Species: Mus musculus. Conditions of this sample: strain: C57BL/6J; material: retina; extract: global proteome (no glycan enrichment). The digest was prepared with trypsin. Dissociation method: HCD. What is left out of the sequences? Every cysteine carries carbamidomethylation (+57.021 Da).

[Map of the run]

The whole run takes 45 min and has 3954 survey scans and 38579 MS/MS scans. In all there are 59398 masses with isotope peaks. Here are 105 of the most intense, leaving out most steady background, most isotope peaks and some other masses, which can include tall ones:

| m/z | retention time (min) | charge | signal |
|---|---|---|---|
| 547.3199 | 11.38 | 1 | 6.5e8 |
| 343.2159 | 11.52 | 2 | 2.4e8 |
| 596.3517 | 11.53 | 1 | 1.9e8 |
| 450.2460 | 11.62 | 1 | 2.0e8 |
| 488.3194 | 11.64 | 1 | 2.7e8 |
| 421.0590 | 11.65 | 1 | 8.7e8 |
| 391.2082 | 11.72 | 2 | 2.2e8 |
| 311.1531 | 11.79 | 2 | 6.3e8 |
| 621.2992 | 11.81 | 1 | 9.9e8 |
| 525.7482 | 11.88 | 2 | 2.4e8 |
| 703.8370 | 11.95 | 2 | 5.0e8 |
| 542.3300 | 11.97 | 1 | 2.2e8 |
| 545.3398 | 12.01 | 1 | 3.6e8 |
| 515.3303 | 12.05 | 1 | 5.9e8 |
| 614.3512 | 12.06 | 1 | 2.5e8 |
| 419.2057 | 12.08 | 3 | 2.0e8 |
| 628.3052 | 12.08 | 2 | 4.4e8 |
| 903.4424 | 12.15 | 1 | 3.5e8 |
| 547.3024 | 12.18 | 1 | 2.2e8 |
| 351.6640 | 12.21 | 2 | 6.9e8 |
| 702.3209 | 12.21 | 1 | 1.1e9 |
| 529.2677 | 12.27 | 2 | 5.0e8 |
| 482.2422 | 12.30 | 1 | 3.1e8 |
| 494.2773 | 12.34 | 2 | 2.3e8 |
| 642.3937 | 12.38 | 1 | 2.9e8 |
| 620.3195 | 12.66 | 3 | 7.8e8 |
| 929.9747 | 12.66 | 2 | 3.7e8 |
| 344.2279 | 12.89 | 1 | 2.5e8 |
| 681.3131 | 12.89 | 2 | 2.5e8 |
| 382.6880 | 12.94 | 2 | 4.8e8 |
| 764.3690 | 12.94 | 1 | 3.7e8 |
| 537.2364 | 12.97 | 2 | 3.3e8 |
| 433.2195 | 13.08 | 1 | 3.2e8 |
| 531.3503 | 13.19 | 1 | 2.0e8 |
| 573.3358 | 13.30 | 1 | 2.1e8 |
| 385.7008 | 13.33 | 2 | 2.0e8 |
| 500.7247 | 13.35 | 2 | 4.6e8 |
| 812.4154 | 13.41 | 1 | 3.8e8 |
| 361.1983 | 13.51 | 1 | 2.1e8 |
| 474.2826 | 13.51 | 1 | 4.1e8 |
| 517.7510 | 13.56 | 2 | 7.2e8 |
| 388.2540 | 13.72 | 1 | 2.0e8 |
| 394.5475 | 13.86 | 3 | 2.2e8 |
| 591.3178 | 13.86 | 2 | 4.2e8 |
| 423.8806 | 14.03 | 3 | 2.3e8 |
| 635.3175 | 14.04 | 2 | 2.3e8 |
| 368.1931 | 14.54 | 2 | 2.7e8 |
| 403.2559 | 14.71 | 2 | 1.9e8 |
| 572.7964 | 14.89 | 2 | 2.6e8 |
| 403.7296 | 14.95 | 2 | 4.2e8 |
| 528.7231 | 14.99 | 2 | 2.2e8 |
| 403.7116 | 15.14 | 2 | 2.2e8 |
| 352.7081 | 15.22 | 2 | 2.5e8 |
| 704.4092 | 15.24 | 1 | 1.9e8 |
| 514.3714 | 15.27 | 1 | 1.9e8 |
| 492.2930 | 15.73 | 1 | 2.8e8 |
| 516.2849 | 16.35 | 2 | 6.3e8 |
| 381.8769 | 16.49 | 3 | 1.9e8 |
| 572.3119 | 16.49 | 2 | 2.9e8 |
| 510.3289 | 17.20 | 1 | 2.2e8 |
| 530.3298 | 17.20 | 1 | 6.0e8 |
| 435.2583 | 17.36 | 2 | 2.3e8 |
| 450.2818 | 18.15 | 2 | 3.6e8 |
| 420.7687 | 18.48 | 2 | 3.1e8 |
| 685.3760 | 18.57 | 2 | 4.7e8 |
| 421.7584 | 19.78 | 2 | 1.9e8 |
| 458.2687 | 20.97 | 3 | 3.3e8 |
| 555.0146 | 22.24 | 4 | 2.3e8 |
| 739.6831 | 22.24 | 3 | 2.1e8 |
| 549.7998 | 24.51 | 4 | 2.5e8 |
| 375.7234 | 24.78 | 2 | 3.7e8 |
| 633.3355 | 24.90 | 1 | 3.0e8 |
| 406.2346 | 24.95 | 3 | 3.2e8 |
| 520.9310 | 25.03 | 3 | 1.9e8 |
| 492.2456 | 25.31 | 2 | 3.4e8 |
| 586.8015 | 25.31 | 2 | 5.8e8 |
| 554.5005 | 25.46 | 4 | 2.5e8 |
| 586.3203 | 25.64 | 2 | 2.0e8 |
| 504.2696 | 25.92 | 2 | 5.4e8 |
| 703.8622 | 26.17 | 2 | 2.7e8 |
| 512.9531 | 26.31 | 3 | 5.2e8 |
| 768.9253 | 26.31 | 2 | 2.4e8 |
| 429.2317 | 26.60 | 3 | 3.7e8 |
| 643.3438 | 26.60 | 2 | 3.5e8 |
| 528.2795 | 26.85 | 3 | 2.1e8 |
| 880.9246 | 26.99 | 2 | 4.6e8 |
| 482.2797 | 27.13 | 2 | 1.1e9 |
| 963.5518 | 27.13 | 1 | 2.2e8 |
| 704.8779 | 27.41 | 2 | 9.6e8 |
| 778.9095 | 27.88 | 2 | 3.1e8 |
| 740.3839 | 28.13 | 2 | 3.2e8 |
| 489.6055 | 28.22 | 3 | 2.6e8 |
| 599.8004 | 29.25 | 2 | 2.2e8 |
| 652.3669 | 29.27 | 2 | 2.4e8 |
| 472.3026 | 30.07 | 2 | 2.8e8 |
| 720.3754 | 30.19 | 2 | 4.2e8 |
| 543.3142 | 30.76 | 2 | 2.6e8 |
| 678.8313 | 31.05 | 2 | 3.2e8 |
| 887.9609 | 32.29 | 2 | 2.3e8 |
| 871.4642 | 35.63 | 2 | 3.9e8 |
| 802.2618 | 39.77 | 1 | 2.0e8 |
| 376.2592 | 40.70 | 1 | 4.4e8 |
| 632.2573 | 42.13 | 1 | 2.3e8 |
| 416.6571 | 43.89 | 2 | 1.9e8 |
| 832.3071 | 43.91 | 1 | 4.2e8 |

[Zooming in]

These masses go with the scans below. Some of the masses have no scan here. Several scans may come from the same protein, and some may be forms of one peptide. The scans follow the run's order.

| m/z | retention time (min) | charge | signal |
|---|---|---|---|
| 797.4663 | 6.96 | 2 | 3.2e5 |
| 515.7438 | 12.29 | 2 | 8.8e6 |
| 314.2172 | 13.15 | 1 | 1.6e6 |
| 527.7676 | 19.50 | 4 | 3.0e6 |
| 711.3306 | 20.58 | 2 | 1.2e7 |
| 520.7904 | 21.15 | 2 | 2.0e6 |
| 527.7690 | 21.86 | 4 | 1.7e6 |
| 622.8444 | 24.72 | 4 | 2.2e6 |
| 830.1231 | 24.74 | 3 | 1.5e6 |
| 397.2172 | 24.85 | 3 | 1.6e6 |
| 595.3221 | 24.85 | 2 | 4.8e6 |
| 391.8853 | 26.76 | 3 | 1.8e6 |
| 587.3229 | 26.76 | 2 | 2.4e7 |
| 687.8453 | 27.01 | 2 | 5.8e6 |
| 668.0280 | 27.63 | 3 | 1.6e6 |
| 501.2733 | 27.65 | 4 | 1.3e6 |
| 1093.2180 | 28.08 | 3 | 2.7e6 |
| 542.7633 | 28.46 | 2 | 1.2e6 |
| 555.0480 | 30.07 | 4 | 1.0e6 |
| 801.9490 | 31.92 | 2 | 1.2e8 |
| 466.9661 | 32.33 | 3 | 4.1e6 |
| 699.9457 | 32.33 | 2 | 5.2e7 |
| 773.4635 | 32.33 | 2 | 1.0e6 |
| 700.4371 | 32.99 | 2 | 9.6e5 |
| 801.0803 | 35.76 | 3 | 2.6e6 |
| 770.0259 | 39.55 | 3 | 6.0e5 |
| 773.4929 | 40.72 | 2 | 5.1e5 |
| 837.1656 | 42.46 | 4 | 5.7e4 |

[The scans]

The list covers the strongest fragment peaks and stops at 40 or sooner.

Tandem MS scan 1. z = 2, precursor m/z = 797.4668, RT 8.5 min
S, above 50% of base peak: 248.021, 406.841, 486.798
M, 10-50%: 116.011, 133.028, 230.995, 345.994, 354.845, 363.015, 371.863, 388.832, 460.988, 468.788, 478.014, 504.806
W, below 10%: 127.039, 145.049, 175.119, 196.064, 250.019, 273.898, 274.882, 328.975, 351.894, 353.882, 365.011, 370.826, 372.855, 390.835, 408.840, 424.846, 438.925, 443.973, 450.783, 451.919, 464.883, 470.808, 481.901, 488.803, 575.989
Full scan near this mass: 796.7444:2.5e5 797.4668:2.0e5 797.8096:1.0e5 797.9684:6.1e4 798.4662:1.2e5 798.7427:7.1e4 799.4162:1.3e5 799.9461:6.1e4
Putative IDs: no confident match

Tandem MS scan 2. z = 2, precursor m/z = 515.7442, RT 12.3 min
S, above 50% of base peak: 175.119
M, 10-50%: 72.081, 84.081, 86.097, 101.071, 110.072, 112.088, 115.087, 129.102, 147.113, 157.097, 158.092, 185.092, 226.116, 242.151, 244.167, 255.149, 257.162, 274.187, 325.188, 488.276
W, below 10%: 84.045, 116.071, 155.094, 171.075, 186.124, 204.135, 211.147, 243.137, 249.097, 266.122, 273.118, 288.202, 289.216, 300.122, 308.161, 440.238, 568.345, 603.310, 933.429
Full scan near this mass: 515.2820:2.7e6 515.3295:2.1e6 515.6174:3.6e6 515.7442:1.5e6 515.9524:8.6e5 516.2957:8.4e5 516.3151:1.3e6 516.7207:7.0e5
Putative IDs: {"PSDQDVVDR": "confident"}
Peak assignments: Imm-V 72.081, Imm-Q-17 84.045, Imm-Q 101.071, Imm-R-17 112.088, a2 157.097, y1-17 158.092, y1 175.119, b2 185.092, y2-17 273.118, b3 300.122, y5 603.310, y8 933.429

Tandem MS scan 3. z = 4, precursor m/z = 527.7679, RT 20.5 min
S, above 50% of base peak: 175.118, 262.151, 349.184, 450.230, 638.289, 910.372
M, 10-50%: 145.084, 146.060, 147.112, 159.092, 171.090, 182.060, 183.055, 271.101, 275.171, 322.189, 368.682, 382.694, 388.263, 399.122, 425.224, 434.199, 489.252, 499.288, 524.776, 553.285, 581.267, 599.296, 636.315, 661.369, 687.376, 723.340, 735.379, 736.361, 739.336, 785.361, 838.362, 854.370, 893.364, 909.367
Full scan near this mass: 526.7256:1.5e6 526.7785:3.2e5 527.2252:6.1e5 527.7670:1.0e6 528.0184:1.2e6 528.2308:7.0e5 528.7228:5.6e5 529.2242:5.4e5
Putative IDs: {"LMETIPMIPSASTSRGSSSR": "possible"}
Peak assignments: y1 175.118, y2 262.151, y3 349.184, y7^2 368.682, y7 736.361

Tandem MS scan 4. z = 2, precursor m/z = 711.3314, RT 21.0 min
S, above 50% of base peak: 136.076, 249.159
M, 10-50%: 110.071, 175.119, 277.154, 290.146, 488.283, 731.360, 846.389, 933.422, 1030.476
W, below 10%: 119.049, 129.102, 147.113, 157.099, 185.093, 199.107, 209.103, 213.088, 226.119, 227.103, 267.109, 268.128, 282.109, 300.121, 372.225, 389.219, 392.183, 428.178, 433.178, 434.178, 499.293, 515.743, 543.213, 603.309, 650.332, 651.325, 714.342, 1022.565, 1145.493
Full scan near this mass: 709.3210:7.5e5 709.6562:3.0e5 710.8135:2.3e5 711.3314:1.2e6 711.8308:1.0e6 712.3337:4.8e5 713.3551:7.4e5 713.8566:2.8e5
Compared with scan 2, the neutral mass is about 391.17 Da heavier. Shared peaks include scan 2's y1, y5 and y8.
Putative IDs: {"YLDPSDQDVVDR": "confident"}
Peak assignments: Imm-Y 136.076, y1 175.119, internal PS 185.093, internal DP 213.088, a2 249.159, b2 277.154, internal DPS-18 282.109, y2 290.146, internal DPS 300.121, y3 389.219, b3 392.183, internal PSDQ 428.178, y4 488.283, y9^2 515.743, y5 603.309, y6-17 714.342, y6 731.360, y7 846.389, y8 933.422, y9 1030.476, y10 1145.493

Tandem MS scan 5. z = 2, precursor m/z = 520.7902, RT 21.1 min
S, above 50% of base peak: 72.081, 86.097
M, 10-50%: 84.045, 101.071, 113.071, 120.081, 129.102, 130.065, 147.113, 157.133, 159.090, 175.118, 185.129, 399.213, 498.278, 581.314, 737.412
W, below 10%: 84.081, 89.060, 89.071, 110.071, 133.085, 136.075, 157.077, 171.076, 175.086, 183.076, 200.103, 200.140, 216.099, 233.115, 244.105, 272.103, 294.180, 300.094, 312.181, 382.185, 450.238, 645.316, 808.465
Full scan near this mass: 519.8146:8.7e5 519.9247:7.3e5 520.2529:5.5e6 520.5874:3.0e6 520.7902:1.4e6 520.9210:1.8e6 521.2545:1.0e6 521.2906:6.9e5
Putative IDs: {"QAPRARGER": "possible"}
Peak assignments: Imm-E-18 84.045, a1 101.071, y1 175.118, b2-17 183.076, b2 200.103, b7 737.412

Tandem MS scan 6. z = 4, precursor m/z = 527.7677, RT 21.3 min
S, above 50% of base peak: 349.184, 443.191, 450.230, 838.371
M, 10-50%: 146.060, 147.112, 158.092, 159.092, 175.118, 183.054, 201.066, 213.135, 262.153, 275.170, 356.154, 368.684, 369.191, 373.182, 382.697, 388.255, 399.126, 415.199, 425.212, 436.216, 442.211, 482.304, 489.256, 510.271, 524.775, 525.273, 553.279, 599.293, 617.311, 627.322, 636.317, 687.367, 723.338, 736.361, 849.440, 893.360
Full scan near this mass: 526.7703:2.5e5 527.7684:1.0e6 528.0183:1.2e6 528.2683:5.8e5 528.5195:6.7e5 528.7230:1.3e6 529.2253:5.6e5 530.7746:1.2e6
Putative IDs: {"LMETIPMIPSASTSRGSSSR": "probable"}
Peak assignments: y1-17 158.092, y1 175.118, y2 262.153, y3 349.184, y7^2 368.684, y4 436.216, y7 736.361

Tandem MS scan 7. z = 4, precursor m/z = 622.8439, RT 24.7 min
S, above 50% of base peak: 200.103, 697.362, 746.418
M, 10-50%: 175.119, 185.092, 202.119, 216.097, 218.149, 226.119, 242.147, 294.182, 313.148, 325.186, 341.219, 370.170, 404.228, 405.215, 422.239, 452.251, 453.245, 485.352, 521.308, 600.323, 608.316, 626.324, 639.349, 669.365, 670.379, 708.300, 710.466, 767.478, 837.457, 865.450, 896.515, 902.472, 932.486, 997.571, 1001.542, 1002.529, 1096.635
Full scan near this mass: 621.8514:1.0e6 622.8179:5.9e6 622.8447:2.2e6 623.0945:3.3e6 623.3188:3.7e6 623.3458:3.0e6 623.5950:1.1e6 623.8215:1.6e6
Putative IDs: {"SPRPTSAPAIAQSQVTEGPGAPIKK": "probable"}
Peak assignments: b2 185.092, internal PGA 226.119, y4 485.352, b6-18 608.316, b6 626.324, a7 669.365, b7 697.362, y7 710.466, y8 767.478, a9 837.457, b9 865.450, y9 896.515, y10 997.571, y11 1096.635

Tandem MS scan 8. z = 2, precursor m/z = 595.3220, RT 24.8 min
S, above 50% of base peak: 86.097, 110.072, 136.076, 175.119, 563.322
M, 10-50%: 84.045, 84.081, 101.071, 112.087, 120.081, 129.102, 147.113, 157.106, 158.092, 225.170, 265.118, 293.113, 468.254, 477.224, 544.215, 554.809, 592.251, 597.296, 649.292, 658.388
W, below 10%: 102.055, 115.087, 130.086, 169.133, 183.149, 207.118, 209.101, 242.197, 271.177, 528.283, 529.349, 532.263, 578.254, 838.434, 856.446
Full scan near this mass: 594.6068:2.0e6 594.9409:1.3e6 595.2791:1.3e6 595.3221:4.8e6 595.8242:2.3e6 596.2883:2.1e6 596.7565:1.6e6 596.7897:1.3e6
Putative IDs: {"RLM[Oxidation]DELQLR": "probable"}
Peak assignments: Imm-E-18 84.045, Imm-L/I 86.097, Imm-Q 101.071, Imm-E 102.055, Imm-R-17 112.087, y1-17 158.092, y1 175.119, a2 242.197, y2-17 271.177, b4-64 468.254, y4 529.349, b4 532.263, parent-64^2 563.322, b5-64 597.296, y5 658.388

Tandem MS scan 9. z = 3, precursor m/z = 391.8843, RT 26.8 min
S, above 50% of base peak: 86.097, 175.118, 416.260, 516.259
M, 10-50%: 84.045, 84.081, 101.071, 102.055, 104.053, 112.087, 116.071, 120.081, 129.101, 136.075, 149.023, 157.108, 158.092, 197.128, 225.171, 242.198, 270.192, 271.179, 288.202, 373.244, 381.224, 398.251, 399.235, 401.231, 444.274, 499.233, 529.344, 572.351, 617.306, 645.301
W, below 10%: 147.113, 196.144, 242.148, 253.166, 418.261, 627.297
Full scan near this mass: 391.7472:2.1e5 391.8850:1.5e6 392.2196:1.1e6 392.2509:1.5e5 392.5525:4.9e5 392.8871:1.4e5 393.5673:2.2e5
Relative to scan 8, the neutral mass is about 16.00 Da lighter. The peaks in common include scan 8's y1 and y4. Shifted by that mass: that scan's b4 to 516.259.
Putative IDs: {"RLMDELQLR": "confident"}
Peak assignments: Imm-E-18 84.045, Imm-L/I 86.097, Imm-Q 101.071, Imm-E 102.055, Imm-M 104.053, Imm-R-17 112.087, y1-18 157.108, y1-17 158.092, y1 175.118, internal LQ 242.148, a2 242.198, b2-17 253.166, b2 270.192, y2-17 271.179, y2 288.202, y3-18 398.251, y3-17 399.235, b3 401.231, y3 416.260, b4-17 499.233, b4 516.259, y4 529.344, a5 617.306, b5-18 627.297, b5 645.301

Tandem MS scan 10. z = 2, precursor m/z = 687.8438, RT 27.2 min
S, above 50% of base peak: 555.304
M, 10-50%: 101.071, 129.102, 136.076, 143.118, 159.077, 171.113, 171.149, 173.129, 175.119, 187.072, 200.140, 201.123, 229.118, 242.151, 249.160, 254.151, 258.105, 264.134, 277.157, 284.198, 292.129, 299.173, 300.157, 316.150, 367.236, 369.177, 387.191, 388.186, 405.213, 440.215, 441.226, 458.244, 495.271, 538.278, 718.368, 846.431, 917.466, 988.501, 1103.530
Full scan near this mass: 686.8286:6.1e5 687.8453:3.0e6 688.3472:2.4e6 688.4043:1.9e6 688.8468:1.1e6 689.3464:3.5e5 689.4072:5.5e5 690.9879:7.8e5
Putative IDs: {"ASLDAAQYPPWR": "confident"}
Peak assignments: Imm-Q 101.071, Imm-Y 136.076, b2 159.077, internal SL-28 173.129, y1 175.119, internal DA 187.072, internal SL 201.123, internal LD 229.118, b3-18 254.151, internal QY-28 264.134, internal QY 292.129, internal LDA 300.157, internal SLD 316.150, b4-18 369.177, b4 387.191, b5-18 440.215, y3-17 441.226, y4-17 538.278, y4 555.304, y5 718.368, y6 846.431, y7 917.466, y8 988.501, y9 1103.530

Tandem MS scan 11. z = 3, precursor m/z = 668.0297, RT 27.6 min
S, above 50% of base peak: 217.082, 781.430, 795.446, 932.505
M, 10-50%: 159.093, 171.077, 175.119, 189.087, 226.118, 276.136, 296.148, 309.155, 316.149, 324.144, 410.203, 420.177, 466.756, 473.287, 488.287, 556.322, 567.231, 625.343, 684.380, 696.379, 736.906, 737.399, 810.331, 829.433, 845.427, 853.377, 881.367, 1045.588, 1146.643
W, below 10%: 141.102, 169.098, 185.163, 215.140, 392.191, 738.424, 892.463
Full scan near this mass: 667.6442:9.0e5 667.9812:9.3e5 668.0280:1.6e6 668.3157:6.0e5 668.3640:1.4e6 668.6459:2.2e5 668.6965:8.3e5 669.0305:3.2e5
Putative IDs: {"TDVLTPAGTTIHGLHALER": "confident"}
Peak assignments: internal PA-28 141.102, internal PA 169.098, y1 175.119, a2 189.087, internal LT 215.140, b2 217.082, internal PAG 226.118, b3 316.149, y8^2 466.756, y4 488.287, y5 625.343, y14^2 736.906, y6 738.424, y7 795.446, y8 932.505, y9 1045.588, y10 1146.643
Likely interfering peptide: HWNEWGAFQPQM[Oxidation]QAVR, charge 3, m/z 667.65; its peaks: b2 324.144, b4 567.231, b6 810.331, y7 845.427, b7 881.367

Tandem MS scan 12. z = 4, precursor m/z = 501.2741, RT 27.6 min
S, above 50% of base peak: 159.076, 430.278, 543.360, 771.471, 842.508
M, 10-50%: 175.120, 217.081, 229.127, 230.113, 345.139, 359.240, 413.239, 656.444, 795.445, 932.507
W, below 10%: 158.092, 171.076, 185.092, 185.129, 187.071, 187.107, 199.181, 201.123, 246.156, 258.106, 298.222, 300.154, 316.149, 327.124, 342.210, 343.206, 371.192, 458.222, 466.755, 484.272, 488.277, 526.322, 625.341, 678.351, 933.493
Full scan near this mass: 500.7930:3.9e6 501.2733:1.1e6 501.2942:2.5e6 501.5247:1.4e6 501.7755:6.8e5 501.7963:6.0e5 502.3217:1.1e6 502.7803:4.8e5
The same neutral mass as scan 11, in a different charge state and at about the same time. The peaks in common include scan 11's b2, b3, y1, y4, y5, y7, y8 and y8^2.
Putative IDs: {"TDVLTPAGTTIHGLHALER": "probable"}
Peak assignments: y1-17 158.092, y1 175.120, b2 217.081, b3 316.149, y8^2 466.755, y4 488.277, y5 625.341, y7 795.445, y8 932.507
Likely interfering peptide: SAADIIALAR, charge 2, m/z 500.79; its peaks: b2 159.076, b3 230.113, y2 246.156, b4 345.139, y3 359.240, y4 430.278, b5 458.222, y5 543.360, y6 656.444, y7 771.471, y8 842.508

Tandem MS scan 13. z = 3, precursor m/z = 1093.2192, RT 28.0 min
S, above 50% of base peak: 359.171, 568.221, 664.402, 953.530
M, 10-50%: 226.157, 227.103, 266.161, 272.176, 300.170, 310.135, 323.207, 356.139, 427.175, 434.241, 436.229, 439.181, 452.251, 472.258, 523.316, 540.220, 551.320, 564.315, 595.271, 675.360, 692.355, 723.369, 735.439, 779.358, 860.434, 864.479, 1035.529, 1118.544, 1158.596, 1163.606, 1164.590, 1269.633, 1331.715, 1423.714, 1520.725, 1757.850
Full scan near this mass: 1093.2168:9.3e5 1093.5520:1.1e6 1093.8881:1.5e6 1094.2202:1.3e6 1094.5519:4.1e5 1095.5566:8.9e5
Putative IDs: {"TAWLQGGLAHKPAPEEAPPDEEPPKEVLAEA": "possible"}
Peak assignments: internal PPK 323.207, b3 359.171, internal PPDE 439.181, internal EPPK 452.251, b4 472.258, internal PPKEV 551.320, internal PPDEE 568.221, internal PAPEEA 595.271, internal PPKEVL 664.402, y9 953.530, b10 1035.529, b13 1331.715, y13 1423.714, y14 1520.725

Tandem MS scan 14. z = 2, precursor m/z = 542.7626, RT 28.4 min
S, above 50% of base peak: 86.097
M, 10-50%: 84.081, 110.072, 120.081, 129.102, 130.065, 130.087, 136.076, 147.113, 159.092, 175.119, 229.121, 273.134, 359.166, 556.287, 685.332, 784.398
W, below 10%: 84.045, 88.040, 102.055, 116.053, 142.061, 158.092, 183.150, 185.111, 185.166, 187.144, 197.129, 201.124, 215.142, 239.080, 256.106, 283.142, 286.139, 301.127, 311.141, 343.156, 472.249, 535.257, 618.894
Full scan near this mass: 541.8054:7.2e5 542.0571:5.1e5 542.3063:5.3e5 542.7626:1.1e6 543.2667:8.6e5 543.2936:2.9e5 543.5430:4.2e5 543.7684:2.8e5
Putative IDs: {"NWVEFYAR": "confident"}
Peak assignments: Imm-E-18 84.045, Imm-E 102.055, Imm-F 120.081, Imm-Y 136.076, y1-17 158.092, Imm-W 159.092, y1 175.119, a2 273.134, b2 301.127, y4 556.287, y5 685.332, y6 784.398

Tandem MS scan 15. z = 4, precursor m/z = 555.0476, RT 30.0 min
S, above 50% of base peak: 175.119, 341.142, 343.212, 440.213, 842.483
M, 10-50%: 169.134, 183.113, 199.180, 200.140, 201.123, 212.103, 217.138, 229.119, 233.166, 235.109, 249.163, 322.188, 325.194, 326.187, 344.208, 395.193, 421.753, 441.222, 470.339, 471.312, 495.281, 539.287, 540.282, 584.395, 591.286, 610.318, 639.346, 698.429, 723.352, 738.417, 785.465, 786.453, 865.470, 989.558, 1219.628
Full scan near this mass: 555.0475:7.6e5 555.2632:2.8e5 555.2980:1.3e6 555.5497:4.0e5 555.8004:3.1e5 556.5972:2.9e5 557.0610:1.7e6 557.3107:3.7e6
Putative IDs: {"AKPNEVVFLDDFGSNLKPAR": "confident"}
Peak assignments: y1 175.119, b2-17 183.113, b2 200.140, internal EV-28 201.123, internal PN 212.103, internal EV 229.119, y3-17 326.187, y3 343.212, y8^2 421.753, internal PNEV 440.213, y4 471.312, y9^2 495.281, internal PNEVV 539.287, b5 540.282, y5 584.395, y11^2 610.318, b6 639.346, y6 698.429, b7 738.417, y7 785.465, y8 842.483, y9 989.558, y11 1219.628

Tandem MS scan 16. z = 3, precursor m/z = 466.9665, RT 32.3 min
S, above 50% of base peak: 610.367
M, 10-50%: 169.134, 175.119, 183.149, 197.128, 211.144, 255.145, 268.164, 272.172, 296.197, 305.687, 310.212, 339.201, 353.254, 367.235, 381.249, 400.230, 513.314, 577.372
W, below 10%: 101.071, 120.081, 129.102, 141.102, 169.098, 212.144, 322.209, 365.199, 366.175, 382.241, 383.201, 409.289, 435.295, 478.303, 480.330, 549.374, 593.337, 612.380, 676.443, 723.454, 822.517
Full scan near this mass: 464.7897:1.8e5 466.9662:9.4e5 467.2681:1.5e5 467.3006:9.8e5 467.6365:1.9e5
Putative IDs: {"APVLPVVLPLQPR": "confident"}
Peak assignments: Imm-Q 101.071, a2 141.102, b2 169.098, internal PV-28 169.134, y1 175.119, internal LP-28 183.149, internal PV 197.128, internal LP 211.144, y2-17 255.145, b3 268.164, y2 272.172, internal PVV 296.197, y5^2 305.687, internal PVL 310.212, internal PLQ 339.201, a4 353.254, b4 381.249, y3-17 383.201, y3 400.230, b5 478.303, y4 513.314, a6 549.374, b6 577.372, y5-17 593.337, y5 610.367, b7 676.443, y6 723.454, y7 822.517

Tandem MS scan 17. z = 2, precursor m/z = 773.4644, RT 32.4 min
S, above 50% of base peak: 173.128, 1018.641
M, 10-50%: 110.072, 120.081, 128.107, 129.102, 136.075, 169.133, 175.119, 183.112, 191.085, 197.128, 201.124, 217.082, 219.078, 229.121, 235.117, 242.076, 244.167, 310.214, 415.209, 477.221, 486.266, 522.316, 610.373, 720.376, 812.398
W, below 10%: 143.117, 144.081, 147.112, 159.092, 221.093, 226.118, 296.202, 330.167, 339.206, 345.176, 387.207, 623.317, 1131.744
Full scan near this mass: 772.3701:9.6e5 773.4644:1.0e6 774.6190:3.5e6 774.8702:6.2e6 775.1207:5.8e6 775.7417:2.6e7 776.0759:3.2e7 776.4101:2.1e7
Putative IDs: {"M[Oxidation]APVLPVVLPLQPR": "probable"}
Peak assignments: y1 175.119, a2 191.085, b2 219.078, y5 610.373, y9 1018.641, y10 1131.744

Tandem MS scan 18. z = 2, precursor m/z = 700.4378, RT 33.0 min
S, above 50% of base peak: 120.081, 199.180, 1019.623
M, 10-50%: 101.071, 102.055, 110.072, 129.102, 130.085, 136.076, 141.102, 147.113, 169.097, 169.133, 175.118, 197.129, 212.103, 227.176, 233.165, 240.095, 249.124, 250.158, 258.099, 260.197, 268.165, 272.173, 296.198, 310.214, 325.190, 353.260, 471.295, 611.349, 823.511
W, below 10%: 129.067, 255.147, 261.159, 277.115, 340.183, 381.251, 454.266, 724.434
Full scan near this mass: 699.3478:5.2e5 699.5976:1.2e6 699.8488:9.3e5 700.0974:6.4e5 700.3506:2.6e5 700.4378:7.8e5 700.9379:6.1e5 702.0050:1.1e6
Against scan 16, this peptide measures about 0.98 Da heavier. Recurring here: scan 16's b2, b3, b4, y1 and y2. Shifted by that mass: scan 16's y5 to 611.349, y6 to 724.434, y7 to 823.511.
Putative IDs: {"APVLPVVLPLQ[Deamidated]PR": "probable"}
Peak assignments: a2 141.102, b2 169.097, y1 175.118, b3-18 250.158, y2-17 255.147, b3 268.165, y2 272.173, internal PVV 296.198, internal PVL 310.214, internal PLQ[Deamidated] 340.183, b4 381.251, y5 611.349, y6 724.434, y7 823.511, y9 1019.623

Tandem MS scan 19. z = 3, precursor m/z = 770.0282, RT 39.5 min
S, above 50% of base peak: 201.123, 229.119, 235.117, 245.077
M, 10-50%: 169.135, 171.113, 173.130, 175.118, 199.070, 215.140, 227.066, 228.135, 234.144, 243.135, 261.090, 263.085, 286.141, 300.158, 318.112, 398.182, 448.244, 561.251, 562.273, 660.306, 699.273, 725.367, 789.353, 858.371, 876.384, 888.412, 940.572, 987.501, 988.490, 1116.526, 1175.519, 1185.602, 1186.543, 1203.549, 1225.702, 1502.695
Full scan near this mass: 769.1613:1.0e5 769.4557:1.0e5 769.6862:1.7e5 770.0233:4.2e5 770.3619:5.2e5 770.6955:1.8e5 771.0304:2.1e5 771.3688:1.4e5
Putative IDs: {"DLVPHYYVESIADLMEGLED": "probable"}
Peak assignments: a2 201.123, b2 229.119, y2-18 245.077, y2 263.085, internal MEG 318.112, internal PHY 398.182, internal PHYYV 660.306, b6 725.367, internal PHYYVE 789.353, b7 888.412, b8 987.501, b9 1116.526, b10 1203.549, b13 1502.695

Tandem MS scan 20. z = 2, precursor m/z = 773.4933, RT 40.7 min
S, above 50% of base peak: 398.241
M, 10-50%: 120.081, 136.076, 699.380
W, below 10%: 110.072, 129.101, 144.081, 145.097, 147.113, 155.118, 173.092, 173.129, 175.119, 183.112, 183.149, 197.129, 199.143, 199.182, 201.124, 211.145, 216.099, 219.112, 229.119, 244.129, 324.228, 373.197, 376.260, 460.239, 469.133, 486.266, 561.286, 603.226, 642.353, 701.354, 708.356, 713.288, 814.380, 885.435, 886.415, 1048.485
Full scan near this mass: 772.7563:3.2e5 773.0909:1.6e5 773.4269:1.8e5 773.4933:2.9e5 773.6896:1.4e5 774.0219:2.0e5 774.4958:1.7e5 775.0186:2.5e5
Putative IDs: no confident match

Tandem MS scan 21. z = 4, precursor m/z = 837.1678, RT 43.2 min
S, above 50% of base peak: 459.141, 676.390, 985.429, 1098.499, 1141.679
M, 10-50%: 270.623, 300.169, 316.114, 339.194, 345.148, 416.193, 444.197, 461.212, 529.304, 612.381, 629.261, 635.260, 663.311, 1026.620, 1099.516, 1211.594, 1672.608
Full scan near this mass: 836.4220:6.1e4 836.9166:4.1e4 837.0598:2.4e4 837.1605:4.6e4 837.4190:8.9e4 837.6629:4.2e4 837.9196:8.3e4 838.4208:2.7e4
Putative IDs: no reliable match

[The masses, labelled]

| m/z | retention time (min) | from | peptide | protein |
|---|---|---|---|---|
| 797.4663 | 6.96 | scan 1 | unlabelled | - |
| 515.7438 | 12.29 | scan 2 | PSDQDVVDR | Rom1 |
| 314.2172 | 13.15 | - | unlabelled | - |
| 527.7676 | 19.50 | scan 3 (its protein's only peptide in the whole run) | LMETIPMIPSASTSRGSSSR (uncertain) | Shisa2, if the peptide is right (rests on one peptide) |
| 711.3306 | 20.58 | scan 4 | YLDPSDQDVVDR | Rom1 |
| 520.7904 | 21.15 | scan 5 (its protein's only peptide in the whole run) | QAPRARGER (uncertain) | Sapcd2, if the peptide is right (rests on one peptide) |
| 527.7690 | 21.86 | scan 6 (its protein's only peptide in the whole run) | LMETIPMIPSASTSRGSSSR | Shisa2 (rests on one peptide) |
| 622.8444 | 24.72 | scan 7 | SPRPTSAPAIAQSQVTEGPGAPIKK | Epb41 |
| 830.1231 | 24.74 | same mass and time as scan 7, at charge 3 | SPRPTSAPAIAQSQVTEGPGAPIKK | Epb41 |
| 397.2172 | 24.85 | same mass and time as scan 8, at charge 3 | RLM[Oxidation]DELQLR | Rom1 |
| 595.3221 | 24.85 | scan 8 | RLM[Oxidation]DELQLR | Rom1 |
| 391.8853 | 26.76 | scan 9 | RLMDELQLR | Rom1 |
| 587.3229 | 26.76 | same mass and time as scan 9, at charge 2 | RLMDELQLR | Rom1 |
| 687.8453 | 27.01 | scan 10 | ASLDAAQYPPWR | Rom1 |
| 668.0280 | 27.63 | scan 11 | TDVLTPAGTTIHGLHALER | Pycr3 |
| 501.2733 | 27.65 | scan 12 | TDVLTPAGTTIHGLHALER | Pycr3 |
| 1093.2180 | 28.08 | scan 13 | TAWLQGGLAHKPAPEEAPPDEEPPKEVLAEA (uncertain) | Rom1, if the peptide is right |
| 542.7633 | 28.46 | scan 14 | NWVEFYAR | Fn3krp |
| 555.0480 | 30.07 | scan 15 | AKPNEVVFLDDFGSNLKPAR | Ephx2 |
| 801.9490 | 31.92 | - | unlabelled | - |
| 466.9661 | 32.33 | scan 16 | APVLPVVLPLQPR | Rom1 |
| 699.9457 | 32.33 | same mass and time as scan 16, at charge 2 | APVLPVVLPLQPR | Rom1 |
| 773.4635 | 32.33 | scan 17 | M[Oxidation]APVLPVVLPLQPR | Rom1 |
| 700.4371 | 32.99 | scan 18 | APVLPVVLPLQ[Deamidated]PR | Rom1 |
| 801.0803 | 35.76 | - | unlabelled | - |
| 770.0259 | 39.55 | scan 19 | DLVPHYYVESIADLMEGLED | Pdxp |
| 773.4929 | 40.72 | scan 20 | unlabelled | - |
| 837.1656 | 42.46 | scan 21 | unlabelled | - |

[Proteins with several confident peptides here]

- Scans 2, 4, 8, 9, 10, 16, 17 and 18: 6 peptides of Rod outer segment membrane protein 1 (Rom1, P32958). These scans cover residues 1-14, 86-97, 157-165 and 187-198 of its 351 residues. Scan 13 may belong here too.